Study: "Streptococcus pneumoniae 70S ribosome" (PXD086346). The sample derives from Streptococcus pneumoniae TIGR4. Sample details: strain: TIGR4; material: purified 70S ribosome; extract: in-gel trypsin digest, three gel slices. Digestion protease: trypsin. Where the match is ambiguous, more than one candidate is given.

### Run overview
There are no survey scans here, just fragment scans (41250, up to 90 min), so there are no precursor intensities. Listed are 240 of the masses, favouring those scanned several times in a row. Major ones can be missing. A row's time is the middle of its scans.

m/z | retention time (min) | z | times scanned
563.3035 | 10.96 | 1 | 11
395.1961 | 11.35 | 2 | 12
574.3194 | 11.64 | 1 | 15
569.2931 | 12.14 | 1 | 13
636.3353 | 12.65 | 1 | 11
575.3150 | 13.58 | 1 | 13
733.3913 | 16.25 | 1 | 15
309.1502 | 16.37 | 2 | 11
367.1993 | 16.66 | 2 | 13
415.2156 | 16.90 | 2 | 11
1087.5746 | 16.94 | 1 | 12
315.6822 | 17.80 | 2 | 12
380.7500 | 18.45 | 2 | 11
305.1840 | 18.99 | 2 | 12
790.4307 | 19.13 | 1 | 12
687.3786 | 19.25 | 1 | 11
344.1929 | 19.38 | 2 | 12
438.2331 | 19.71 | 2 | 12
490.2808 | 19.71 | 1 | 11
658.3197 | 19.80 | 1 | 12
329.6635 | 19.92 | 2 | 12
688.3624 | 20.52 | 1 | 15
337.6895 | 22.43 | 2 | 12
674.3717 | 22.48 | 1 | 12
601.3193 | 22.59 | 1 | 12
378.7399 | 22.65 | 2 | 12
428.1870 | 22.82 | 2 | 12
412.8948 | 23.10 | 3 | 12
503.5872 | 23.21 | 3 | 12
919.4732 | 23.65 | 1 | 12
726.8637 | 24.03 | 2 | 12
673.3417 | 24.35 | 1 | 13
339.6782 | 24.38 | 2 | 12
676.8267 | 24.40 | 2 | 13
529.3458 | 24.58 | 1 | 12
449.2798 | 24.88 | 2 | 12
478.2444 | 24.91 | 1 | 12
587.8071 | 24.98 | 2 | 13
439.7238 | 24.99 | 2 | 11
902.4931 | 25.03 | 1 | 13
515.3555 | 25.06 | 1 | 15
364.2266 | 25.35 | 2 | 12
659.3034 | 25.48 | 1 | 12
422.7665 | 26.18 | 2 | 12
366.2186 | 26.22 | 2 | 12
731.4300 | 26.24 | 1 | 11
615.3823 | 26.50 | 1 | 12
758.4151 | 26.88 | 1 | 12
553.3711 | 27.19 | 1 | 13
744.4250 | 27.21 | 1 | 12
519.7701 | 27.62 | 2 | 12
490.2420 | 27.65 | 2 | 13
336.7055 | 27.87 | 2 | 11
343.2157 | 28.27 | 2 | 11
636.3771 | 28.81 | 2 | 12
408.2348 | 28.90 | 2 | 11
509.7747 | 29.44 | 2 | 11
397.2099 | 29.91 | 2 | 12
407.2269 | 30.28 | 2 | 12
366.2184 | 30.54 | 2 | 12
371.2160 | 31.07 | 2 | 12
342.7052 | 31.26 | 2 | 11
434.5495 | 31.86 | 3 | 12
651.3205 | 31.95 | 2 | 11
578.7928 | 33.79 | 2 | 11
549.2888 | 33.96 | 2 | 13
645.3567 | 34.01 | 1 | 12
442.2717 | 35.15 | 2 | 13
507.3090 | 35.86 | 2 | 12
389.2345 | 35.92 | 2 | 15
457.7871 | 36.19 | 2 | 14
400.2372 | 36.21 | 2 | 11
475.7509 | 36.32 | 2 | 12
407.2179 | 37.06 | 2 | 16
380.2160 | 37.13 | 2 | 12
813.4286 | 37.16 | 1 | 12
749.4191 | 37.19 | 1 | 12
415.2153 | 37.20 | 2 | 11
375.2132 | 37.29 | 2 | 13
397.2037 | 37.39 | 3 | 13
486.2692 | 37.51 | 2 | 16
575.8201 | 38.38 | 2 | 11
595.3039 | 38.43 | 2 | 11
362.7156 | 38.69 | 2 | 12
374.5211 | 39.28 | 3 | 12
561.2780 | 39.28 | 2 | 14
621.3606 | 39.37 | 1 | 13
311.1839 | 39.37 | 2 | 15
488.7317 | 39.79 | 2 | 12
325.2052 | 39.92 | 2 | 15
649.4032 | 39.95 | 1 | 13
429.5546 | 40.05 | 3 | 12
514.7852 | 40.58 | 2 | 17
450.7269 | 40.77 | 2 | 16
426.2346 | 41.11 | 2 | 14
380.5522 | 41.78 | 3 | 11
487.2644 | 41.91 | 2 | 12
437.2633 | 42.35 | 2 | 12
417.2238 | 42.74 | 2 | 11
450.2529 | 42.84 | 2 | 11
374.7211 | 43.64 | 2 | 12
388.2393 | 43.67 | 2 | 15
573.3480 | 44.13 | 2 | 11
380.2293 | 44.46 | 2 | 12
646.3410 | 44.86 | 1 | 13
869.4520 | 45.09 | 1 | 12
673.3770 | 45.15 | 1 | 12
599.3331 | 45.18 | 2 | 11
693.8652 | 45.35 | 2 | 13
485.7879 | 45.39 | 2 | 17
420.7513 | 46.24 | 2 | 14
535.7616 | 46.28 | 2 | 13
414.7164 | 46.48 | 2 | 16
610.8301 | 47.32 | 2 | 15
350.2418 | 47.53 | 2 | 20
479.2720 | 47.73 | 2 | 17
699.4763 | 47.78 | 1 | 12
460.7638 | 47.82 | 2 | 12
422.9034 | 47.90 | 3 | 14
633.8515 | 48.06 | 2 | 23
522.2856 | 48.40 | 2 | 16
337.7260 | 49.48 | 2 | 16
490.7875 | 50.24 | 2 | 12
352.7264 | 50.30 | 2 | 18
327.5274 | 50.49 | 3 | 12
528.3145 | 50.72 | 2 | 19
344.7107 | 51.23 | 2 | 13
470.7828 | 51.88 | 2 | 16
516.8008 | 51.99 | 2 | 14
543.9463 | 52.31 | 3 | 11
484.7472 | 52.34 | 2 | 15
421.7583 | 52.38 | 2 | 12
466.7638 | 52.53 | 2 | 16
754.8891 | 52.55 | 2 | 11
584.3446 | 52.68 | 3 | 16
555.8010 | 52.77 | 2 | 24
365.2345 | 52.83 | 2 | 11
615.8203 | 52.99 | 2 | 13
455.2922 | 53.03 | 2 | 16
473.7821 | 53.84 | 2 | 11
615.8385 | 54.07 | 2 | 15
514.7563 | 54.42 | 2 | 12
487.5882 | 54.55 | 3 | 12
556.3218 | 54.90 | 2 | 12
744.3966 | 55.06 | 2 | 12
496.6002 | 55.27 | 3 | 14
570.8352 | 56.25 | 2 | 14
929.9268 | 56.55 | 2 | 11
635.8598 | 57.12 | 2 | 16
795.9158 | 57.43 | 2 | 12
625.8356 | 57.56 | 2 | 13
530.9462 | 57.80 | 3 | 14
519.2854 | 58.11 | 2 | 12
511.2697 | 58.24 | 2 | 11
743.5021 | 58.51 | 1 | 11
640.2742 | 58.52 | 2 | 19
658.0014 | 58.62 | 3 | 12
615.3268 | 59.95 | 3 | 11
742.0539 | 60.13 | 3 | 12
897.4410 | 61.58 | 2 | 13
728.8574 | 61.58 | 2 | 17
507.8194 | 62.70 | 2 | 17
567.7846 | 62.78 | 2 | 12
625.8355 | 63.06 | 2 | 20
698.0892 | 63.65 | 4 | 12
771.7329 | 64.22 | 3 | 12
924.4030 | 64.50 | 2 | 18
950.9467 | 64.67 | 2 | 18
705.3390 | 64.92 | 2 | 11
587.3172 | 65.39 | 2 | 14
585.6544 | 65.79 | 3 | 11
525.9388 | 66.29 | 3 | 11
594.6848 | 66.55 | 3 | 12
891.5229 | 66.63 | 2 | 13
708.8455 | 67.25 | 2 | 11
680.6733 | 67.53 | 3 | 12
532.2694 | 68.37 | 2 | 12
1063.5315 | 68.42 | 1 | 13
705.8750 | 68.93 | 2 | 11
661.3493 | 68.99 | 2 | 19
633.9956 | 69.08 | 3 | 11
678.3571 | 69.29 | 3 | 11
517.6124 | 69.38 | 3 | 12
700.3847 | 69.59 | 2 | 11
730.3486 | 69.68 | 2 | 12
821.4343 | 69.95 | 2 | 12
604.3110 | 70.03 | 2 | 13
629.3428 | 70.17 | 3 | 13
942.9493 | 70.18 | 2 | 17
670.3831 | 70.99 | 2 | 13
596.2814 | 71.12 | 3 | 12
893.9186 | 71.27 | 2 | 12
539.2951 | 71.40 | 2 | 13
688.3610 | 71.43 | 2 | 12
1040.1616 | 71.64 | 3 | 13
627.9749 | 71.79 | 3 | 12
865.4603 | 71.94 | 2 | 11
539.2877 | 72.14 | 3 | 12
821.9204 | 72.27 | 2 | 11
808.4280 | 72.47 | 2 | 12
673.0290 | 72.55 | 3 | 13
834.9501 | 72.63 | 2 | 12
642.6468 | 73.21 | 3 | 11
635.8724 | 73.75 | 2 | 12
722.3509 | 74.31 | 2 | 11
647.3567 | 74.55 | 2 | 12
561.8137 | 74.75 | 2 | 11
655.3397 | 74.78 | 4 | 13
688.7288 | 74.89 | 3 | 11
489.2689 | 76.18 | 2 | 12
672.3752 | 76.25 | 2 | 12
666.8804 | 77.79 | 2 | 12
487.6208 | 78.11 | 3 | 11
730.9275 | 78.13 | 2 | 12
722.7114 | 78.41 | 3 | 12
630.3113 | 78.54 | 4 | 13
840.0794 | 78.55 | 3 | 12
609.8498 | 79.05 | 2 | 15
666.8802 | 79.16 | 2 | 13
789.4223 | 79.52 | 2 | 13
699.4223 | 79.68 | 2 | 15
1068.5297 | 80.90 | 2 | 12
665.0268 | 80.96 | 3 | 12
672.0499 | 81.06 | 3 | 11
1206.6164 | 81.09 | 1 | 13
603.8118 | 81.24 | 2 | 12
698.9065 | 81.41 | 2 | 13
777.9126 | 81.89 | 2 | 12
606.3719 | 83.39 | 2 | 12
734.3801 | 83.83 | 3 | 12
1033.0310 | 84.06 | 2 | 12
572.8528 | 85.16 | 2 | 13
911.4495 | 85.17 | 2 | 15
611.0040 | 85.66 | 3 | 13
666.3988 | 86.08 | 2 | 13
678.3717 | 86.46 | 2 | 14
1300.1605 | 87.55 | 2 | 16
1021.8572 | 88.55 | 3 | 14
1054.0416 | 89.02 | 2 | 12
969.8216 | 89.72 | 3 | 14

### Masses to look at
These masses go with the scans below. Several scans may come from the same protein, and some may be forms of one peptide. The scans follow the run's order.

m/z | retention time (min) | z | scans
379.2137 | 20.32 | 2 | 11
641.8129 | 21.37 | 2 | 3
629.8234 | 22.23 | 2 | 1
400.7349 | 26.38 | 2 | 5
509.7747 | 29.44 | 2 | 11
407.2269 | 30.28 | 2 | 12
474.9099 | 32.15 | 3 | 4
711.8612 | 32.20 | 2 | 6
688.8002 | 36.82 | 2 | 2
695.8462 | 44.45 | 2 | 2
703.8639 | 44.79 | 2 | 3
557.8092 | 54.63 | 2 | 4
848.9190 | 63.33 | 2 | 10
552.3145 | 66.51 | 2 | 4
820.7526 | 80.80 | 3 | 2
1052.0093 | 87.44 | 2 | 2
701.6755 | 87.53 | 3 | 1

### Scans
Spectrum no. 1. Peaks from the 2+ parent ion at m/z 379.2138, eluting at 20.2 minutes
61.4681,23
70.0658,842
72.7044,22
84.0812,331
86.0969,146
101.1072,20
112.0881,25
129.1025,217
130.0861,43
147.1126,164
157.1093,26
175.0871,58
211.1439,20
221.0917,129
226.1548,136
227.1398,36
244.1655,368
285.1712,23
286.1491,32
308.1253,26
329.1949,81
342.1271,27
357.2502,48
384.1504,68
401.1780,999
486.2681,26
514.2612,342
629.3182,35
Match: unidentified

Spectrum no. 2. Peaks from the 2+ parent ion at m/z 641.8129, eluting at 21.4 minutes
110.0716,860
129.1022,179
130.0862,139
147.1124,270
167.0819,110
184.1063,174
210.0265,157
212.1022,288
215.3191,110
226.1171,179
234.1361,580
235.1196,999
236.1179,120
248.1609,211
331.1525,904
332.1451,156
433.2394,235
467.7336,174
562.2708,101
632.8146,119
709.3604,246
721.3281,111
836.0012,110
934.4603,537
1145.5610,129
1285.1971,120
Match: HPNPQFEGQTK
Posterior probability: 0.99
Source protein: DNA gyrase subunit B (gyrB, P0A4L9)
Labelled peaks: 147.1124 = y1; 248.1609 = y2; 433.2394 = y4; 709.3604 = y6; 934.4603 = y8; 467.7336 = y8²⁺; 1145.5610 = y10; 235.1196 = b2; 721.3281 = b6; 129.1022 = y1-H2O; 130.0862 = y1-NH3; 331.1525 = b3-H2O; 632.8146 = precursor-H2O²⁺; 184.1063 = PN-CO internal; 212.1022 = PN internal; 226.1171 = PQ internal; 110.0716 = imm. H

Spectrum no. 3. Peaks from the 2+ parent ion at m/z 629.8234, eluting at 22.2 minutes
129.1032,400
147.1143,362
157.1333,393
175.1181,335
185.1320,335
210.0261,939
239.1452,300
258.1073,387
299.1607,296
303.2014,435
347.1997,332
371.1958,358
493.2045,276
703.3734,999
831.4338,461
Match: LANEQGEVATAR
Posterior probability: 0.90
Source protein: L-lactate oxidase (lctO-2, A0A0H2UP66)
Labelled peaks: 175.1181 = y1; 347.1997 = y3; 703.3734 = y7; 831.4338 = y8; 185.1320 = b2; 157.1333 = a2; 258.1073 = EQ internal

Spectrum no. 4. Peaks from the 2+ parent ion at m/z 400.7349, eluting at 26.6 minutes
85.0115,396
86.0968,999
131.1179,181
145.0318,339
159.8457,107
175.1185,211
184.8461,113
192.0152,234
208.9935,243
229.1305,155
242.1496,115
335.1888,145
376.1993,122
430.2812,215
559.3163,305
Match: LQEALAR
Posterior probability: 0.95
Source protein: DNA gyrase subunit B (gyrB, P0A4L9)
Labelled peaks: 175.1185 = y1; 430.2812 = y4; 559.3163 = y5; 242.1496 = b2; 229.1305 = y2-NH3; 335.1888 = y6-H2O²⁺; 86.0968 = imm. L/I

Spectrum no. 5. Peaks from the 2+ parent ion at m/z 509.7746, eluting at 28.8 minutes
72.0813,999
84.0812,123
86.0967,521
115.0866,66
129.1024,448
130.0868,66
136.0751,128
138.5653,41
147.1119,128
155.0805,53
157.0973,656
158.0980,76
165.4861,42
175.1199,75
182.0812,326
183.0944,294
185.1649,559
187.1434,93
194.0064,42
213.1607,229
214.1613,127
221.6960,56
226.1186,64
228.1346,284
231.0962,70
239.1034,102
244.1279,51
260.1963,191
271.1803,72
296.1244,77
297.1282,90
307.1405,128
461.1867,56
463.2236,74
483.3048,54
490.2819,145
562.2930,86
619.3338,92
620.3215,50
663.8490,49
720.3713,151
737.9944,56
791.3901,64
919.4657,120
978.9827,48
Match: VGAATETELK
Posterior probability: 0.99
Source protein: Chaperonin GroEL (groEL, P0A335)
Labelled peaks: 147.1119 = y1; 260.1963 = y2; 490.2819 = y4; 619.3338 = y5; 720.3713 = y6; 919.4657 = y9; 157.0973 = b2; 228.1346 = b3; 130.0868 = y1-NH3; 129.1024 = a2; 226.1186 = AAT-H2O internal; 231.0962 = TE internal; 244.1279 = AAT internal; 461.1867 = TETE internal; 72.0813 = imm. V; 84.0812 = imm. K-NH3; 86.0967 = imm. L/I

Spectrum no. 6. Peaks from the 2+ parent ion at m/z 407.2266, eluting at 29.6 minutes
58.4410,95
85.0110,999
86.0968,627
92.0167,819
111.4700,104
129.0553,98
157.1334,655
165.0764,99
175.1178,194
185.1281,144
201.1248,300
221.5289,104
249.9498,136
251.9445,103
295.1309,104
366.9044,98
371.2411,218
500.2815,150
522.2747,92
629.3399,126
Match: ALEEPVR
Posterior probability: 0.99
Source protein: Chaperonin GroEL (groEL, P0A335)
Labelled peaks: 175.1178 = y1; 371.2411 = y3; 500.2815 = y4; 185.1281 = b2; 157.1334 = a2; 86.0968 = imm. L/I

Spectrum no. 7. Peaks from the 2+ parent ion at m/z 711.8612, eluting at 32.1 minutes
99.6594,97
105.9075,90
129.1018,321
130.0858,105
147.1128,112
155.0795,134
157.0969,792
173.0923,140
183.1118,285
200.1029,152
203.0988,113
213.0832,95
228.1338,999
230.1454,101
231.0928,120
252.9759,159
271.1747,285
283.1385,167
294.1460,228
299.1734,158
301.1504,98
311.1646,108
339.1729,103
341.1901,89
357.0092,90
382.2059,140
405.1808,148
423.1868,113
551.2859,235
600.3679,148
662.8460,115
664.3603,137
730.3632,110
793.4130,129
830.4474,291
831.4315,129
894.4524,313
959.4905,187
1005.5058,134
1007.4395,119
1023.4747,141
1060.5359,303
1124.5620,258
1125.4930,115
Relative to scan 5, this peptide measures about 404.17 Da heavier. Shared peaks include that scan's b2, b3 and y1. Moved by the same mass: scan 5's y2 to 664.3603 (y5 here), y4 to 894.4524 (y7 here), y6 to 1124.5620 (y9 here).
Match: VGAATETELKEM(ox)K
Posterior probability: 0.99
Source protein: Chaperonin GroEL (groEL, P0A335)
Labelled peaks: 147.1128 = y1; 294.1460 = y2; 423.1868 = y3; 551.2859 = y4; 664.3603 = y5; 793.4130 = y6; 894.4524 = y7; 1124.5620 = y9; 157.0969 = b2; 228.1338 = b3; 299.1734 = b4; 130.0858 = y1-NH3; 405.1808 = y3-H2O; 600.3679 = y5-CH4SO; 1005.5058 = y8-H2O; 382.2059 = b5-H2O; 129.1018 = a2; 271.1747 = a4; 155.0795 = AT-H2O internal; 173.0923 = AT internal; 200.1029 = GAA internal; 301.1504 = GAAT internal

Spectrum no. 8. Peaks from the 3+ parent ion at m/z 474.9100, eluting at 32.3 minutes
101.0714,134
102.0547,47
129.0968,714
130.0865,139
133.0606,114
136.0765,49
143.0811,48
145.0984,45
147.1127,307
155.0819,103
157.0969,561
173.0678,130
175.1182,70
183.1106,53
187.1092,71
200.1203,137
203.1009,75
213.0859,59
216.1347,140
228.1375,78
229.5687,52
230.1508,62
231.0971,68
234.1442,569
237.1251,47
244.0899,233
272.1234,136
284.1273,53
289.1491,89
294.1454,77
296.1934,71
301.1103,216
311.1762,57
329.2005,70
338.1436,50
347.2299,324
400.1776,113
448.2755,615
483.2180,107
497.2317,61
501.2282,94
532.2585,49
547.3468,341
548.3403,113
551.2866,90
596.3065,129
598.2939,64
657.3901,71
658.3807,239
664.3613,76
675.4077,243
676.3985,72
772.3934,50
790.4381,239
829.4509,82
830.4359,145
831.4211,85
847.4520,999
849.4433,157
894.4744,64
The same neutral mass as scan 7, at another charge and at about the same time. Recurring here: scan 7's b2, b3, y1, y2, y4 and y5.
Match: VGAATETELKEM(ox)K
Posterior probability: 0.99
Source protein: Chaperonin GroEL (groEL, P0A335)
Labelled peaks: 147.1127 = y1; 294.1454 = y2; 551.2866 = y4; 664.3613 = y5; 894.4744 = y7; 598.2939 = y10²⁺; 157.0969 = b2; 228.1375 = b3; 130.0865 = y1-NH3; 230.1508 = y2-CH4SO; 102.0547 = imm. E
Probable co-eluting peptide: VGDQVTLSK, 2+, precursor 473.76. Ions: 234.1442 = y2; 272.1234 = b3; 347.2299 = y3; 448.2755 = y4; 547.3468 = y5; 675.4077 = y6; 847.4520 = y8

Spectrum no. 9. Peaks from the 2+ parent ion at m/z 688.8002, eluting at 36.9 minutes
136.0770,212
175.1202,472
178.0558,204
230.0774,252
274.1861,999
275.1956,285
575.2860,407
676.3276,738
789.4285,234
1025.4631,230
Match: DNEDNLTGEDVR
Posterior probability: 0.90
Source protein: DNA gyrase subunit B (gyrB, P0A4L9)
Labelled peaks: 175.1202 = y1; 274.1861 = y2; 575.2860 = y5; 676.3276 = y6; 230.0774 = b2

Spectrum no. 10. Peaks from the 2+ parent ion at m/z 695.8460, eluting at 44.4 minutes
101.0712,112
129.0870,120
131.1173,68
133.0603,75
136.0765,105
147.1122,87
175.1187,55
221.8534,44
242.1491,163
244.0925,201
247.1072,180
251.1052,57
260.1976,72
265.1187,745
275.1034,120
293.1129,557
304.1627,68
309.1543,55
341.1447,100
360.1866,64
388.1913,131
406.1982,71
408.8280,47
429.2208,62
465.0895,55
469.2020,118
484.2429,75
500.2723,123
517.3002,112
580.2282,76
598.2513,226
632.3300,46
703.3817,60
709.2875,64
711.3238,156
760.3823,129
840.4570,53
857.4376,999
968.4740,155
Match: EYIQPGADQEIK
Posterior probability: 0.99
Source protein: DNA gyrase subunit B (gyrB, P0A4L9)
Labelled peaks: 147.1122 = y1; 260.1976 = y2; 517.3002 = y4; 632.3300 = y5; 760.3823 = y7; 857.4376 = y8; 429.2208 = y8²⁺; 293.1129 = b2; 406.1982 = b3; 500.2723 = y4-NH3; 968.4740 = y9-NH3; 484.2429 = y9-H2O²⁺; 275.1034 = b2-H2O; 388.1913 = b3-H2O; 265.1187 = a2; 242.1491 = IQ internal; 244.0925 = DQ internal; 341.1447 = PGAD internal; 469.2020 = PGADQ internal; 598.2513 = PGADQE internal; 101.0712 = imm. Q; 136.0765 = imm. Y

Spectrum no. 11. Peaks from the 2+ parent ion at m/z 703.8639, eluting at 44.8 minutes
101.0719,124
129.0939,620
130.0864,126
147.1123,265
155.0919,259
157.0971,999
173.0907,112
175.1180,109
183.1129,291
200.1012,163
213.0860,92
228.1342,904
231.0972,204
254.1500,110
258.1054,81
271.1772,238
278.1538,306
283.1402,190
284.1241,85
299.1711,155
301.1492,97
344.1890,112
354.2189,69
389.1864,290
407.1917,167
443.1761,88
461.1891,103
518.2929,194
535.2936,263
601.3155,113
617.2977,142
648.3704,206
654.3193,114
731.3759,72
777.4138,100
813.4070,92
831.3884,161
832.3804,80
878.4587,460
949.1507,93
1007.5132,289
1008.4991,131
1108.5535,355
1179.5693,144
Compared with scan 7, this peptide measures about 15.99 Da lighter. The peaks in common include that scan's b2, b3, b4 and y1. Shifted by that mass: that scan's y2 to 278.1538, y3 to 407.1917, y4 to 535.2936, y5 to 648.3704, y6 to 777.4138.
Match: VGAATETELKEMK
Posterior probability: 0.99
Source protein: Chaperonin GroEL (groEL, P0A335)
Labelled peaks: 147.1123 = y1; 278.1538 = y2; 407.1917 = y3; 535.2936 = y4; 648.3704 = y5; 777.4138 = y6; 878.4587 = y7; 1007.5132 = y8; 1108.5535 = y9; 1179.5693 = y10; 654.3193 = y12²⁺; 157.0971 = b2; 228.1342 = b3; 299.1711 = b4; 130.0864 = y1-NH3; 389.1864 = y3-H2O; 617.2977 = y11-NH3²⁺; 271.1772 = a4; 173.0907 = AT internal; 200.1012 = GAA internal; 213.0860 = TE-H2O internal; 231.0972 = TE internal; 301.1492 = GAAT internal; 461.1891 = TETE internal

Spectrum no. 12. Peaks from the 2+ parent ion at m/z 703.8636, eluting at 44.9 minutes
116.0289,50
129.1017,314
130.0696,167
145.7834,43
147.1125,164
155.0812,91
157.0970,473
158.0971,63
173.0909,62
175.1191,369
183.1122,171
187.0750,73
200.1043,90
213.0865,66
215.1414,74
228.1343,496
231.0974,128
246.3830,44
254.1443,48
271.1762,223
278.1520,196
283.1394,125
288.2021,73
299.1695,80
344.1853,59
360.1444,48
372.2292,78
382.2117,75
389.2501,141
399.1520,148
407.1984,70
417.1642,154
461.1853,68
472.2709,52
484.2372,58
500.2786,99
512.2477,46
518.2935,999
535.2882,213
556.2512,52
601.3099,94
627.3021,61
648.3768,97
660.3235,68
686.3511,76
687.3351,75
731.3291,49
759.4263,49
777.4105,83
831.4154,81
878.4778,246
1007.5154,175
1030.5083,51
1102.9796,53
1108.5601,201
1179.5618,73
Same precursor as scan 11 and at about the same time. Recurring here: scan 11's y2, y3, y4, y5, y6, y7, y8 and y9.
Match: VGAATETELKEMK
Posterior probability: 0.99
Source protein: Chaperonin GroEL (groEL, P0A335)
Labelled peaks: 147.1125 = y1; 278.1520 = y2; 407.1984 = y3; 535.2882 = y4; 648.3768 = y5; 777.4105 = y6; 878.4778 = y7; 1007.5154 = y8; 1108.5601 = y9; 157.0970 = b2; 228.1343 = b3; 299.1695 = b4; 382.2117 = b5-H2O; 129.1017 = a2; 271.1762 = a4; 200.1043 = GAA internal; 461.1853 = TETE internal

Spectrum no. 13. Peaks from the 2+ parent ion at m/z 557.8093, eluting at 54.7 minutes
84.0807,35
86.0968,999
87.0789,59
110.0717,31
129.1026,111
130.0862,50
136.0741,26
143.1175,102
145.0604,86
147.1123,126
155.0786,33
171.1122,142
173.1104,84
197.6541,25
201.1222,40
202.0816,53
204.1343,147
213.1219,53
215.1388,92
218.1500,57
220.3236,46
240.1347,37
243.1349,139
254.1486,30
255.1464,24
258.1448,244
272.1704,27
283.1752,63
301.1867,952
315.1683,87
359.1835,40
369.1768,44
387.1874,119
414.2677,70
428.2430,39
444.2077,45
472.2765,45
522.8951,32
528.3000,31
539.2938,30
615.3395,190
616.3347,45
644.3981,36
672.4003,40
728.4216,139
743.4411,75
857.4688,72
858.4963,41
Match: SGLEISNLPGK
Posterior probability: 0.99
Source protein: DNA gyrase subunit B (gyrB, P0A4L9)
Labelled peaks: 147.1123 = y1; 204.1343 = y2; 301.1867 = y3; 414.2677 = y4; 615.3395 = y6; 728.4216 = y7; 857.4688 = y8; 145.0604 = b2; 258.1448 = b3; 387.1874 = b4; 129.1026 = y1-H2O; 130.0862 = y1-NH3; 283.1752 = y3-H2O; 240.1347 = b3-H2O; 369.1768 = b4-H2O; 143.1175 = GL-CO internal; 171.1122 = GL internal; 201.1222 = IS internal; 202.0816 = SN internal; 215.1388 = LE-CO internal; 243.1349 = LE internal; 444.2077 = EISN internal; 84.0807 = imm. K-NH3; 86.0968 = imm. L/I

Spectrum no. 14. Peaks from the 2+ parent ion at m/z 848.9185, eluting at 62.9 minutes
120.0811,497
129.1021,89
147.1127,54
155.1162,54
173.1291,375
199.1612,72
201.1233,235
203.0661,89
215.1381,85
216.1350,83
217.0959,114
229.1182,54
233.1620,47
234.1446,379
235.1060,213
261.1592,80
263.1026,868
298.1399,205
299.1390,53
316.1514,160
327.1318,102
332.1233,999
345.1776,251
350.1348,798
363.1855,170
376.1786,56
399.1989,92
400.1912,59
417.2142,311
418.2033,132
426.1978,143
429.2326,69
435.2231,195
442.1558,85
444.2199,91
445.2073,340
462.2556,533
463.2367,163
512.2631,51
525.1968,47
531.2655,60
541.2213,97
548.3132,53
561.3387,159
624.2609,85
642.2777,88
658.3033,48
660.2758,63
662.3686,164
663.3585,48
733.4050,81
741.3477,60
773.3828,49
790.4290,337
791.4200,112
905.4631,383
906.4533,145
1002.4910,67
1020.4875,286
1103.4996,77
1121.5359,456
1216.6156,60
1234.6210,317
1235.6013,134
Match: not identified
Several fragments fit a peptide of similar m/z: FDSILTDNGATVVESK, 2+, precursor 848.43. Ions: 147.1127 = y1; 234.1446 = y2; 263.1026 = b2; 350.1348 = b3; 363.1855 = y3; 462.2556 = y4; 662.3686 = y6; 733.4050 = y7; 790.4290 = y8

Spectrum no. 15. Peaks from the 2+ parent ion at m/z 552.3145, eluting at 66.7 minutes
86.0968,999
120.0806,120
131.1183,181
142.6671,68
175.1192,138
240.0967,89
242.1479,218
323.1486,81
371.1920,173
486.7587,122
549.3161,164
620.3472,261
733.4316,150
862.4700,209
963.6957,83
Match: IQELAFLNR
Posterior probability: 0.99
Source protein: DNA gyrase subunit B (gyrB, P0A4L9)
Labelled peaks: 175.1192 = y1; 549.3161 = y4; 620.3472 = y5; 733.4316 = y6; 862.4700 = y7; 242.1479 = b2; 371.1920 = b3; 486.7587 = y8-H2O²⁺; 86.0968 = imm. L/I; 120.0806 = imm. F

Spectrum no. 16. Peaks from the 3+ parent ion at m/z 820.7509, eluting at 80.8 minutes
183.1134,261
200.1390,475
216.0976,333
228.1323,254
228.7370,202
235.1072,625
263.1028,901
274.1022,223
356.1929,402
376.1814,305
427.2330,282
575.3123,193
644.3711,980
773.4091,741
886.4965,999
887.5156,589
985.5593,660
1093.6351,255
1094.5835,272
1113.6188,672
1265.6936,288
Match: NLQAQDYDASQIQVLEGLEAVR
Posterior probability: 0.90
Source protein: DNA gyrase subunit B (gyrB, P0A4L9)
Labelled peaks: 644.3711 = y6; 773.4091 = y7; 886.4965 = y8; 985.5593 = y9; 1113.6188 = y10; 228.1323 = b2; 356.1929 = b3; 427.2330 = b4; 200.1390 = a2; 216.0976 = SQ internal; 274.1022 = DAS internal

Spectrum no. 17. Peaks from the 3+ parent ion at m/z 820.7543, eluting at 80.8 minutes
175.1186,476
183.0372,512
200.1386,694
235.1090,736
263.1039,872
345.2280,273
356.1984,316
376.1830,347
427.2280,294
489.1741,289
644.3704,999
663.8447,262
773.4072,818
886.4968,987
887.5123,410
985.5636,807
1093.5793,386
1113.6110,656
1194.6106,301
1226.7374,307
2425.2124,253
Same precursor as scan 16 and at about the same time. Shared peaks include that scan's b4, y6, y7, y8 and y9.
Match: NLQAQDYDASQIQVLEGLEAVR
Posterior probability: 0.90
Source protein: DNA gyrase subunit B (gyrB, P0A4L9)
Labelled peaks: 175.1186 = y1; 644.3704 = y6; 773.4072 = y7; 886.4968 = y8; 985.5636 = y9; 427.2280 = b4; 200.1386 = a2

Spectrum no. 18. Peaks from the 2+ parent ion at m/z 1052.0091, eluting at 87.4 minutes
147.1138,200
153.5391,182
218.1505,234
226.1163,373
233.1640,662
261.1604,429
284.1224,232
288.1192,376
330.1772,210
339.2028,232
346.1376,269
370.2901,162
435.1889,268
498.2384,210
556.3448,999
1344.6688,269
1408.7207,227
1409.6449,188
Match: LFSEAFSDFLM(ox)ENPQIAK
Posterior probability: 0.60
Other possibilities: something unlisted, 0.40
Source protein: DNA gyrase subunit B (gyrB, P0A4L9), if the peptide is right
Labelled peaks: 147.1138 = y1; 218.1505 = y2; 556.3448 = y5; 261.1604 = b2; 330.1772 = b3-H2O; 233.1640 = a2; 226.1163 = PQ internal; 288.1192 = SEA internal; 339.2028 = PQI internal; 435.1889 = FSEA internal

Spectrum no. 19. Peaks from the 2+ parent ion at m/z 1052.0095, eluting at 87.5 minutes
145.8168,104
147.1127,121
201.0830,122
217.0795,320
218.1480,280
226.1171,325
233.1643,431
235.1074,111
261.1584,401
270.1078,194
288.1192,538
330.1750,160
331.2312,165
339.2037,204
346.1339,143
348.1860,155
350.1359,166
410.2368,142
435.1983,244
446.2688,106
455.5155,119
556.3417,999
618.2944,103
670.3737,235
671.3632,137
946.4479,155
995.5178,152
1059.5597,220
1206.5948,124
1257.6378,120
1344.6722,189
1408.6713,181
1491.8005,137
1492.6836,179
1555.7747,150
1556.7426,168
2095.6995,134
Match: LFSEAFSDFLM(ox)ENPQIAK
Posterior probability: 0.99
Source protein: DNA gyrase subunit B (gyrB, P0A4L9)
Labelled peaks: 147.1127 = y1; 218.1480 = y2; 331.2312 = y3; 556.3417 = y5; 670.3737 = y6; 946.4479 = y8; 1059.5597 = y9; 1206.5948 = y10; 1408.6713 = y12; 1555.7747 = y13; 261.1584 = b2; 348.1860 = b3; 1257.6378 = y11-CH4SO; 1344.6722 = y12-CH4SO; 330.1750 = b3-H2O; 233.1643 = a2; 217.0795 = SE internal; 226.1171 = PQ internal; 235.1074 = FS internal; 270.1078 = SEA-H2O internal; 288.1192 = SEA internal; 410.2368 = PQIA internal

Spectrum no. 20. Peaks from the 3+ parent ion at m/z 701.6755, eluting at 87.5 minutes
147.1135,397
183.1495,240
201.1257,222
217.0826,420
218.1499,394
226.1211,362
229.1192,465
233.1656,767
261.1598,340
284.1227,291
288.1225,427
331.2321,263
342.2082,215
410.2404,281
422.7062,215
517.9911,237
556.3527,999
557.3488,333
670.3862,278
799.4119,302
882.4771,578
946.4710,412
Same neutral mass as scan 19, in a different charge state and at about the same time. The peaks in common include scan 19's b2, y1, y2, y3, y5 and y6.
Match: LFSEAFSDFLM(ox)ENPQIAK
Posterior probability: 0.90
Source protein: DNA gyrase subunit B (gyrB, P0A4L9)
Labelled peaks: 147.1135 = y1; 218.1499 = y2; 331.2321 = y3; 556.3527 = y5; 670.3862 = y6; 946.4710 = y8; 261.1598 = b2; 201.1257 = y2-NH3; 233.1656 = a2; 217.0826 = SE internal; 410.2404 = PQIA internal

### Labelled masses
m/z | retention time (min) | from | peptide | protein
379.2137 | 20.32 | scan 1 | unknown | -
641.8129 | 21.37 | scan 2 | HPNPQFEGQTK | gyrB
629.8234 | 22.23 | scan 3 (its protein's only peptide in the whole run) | LANEQGEVATAR | lctO-2 (rests on one peptide)
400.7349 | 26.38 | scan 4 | LQEALAR | gyrB
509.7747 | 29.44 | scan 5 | VGAATETELK | groEL
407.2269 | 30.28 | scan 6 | ALEEPVR | groEL
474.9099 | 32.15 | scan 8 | VGAATETELKEM(ox)K | groEL
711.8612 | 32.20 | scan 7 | VGAATETELKEM(ox)K | groEL
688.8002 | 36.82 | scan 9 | DNEDNLTGEDVR | gyrB
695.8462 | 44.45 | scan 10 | EYIQPGADQEIK | gyrB
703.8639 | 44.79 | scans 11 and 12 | VGAATETELKEMK | groEL
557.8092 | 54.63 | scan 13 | SGLEISNLPGK | gyrB
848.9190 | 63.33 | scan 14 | unknown | -
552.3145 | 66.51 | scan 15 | IQELAFLNR | gyrB
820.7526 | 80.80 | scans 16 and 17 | NLQAQDYDASQIQVLEGLEAVR | gyrB
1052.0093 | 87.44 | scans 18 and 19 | LFSEAFSDFLM(ox)ENPQIAK | gyrB
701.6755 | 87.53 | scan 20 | LFSEAFSDFLM(ox)ENPQIAK | gyrB

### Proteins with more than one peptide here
- Scans 2, 4, 9, 10, 13, 15, 16, 17, 19 and 20: 8 peptides of DNA gyrase subunit B (gyrB, P0A4L9). These scans cover residues 7-28, 198-206, 314-325, 336-346, 361-378, 405-415 and 553-571 of its 648 residues. Scan 18 may belong here too.
- Scans 5, 6, 7, 8, 11 and 12: 3 peptides of Chaperonin GroEL (groEL, P0A335). These scans cover residues 379-391 and 443-449 of its 540 residues.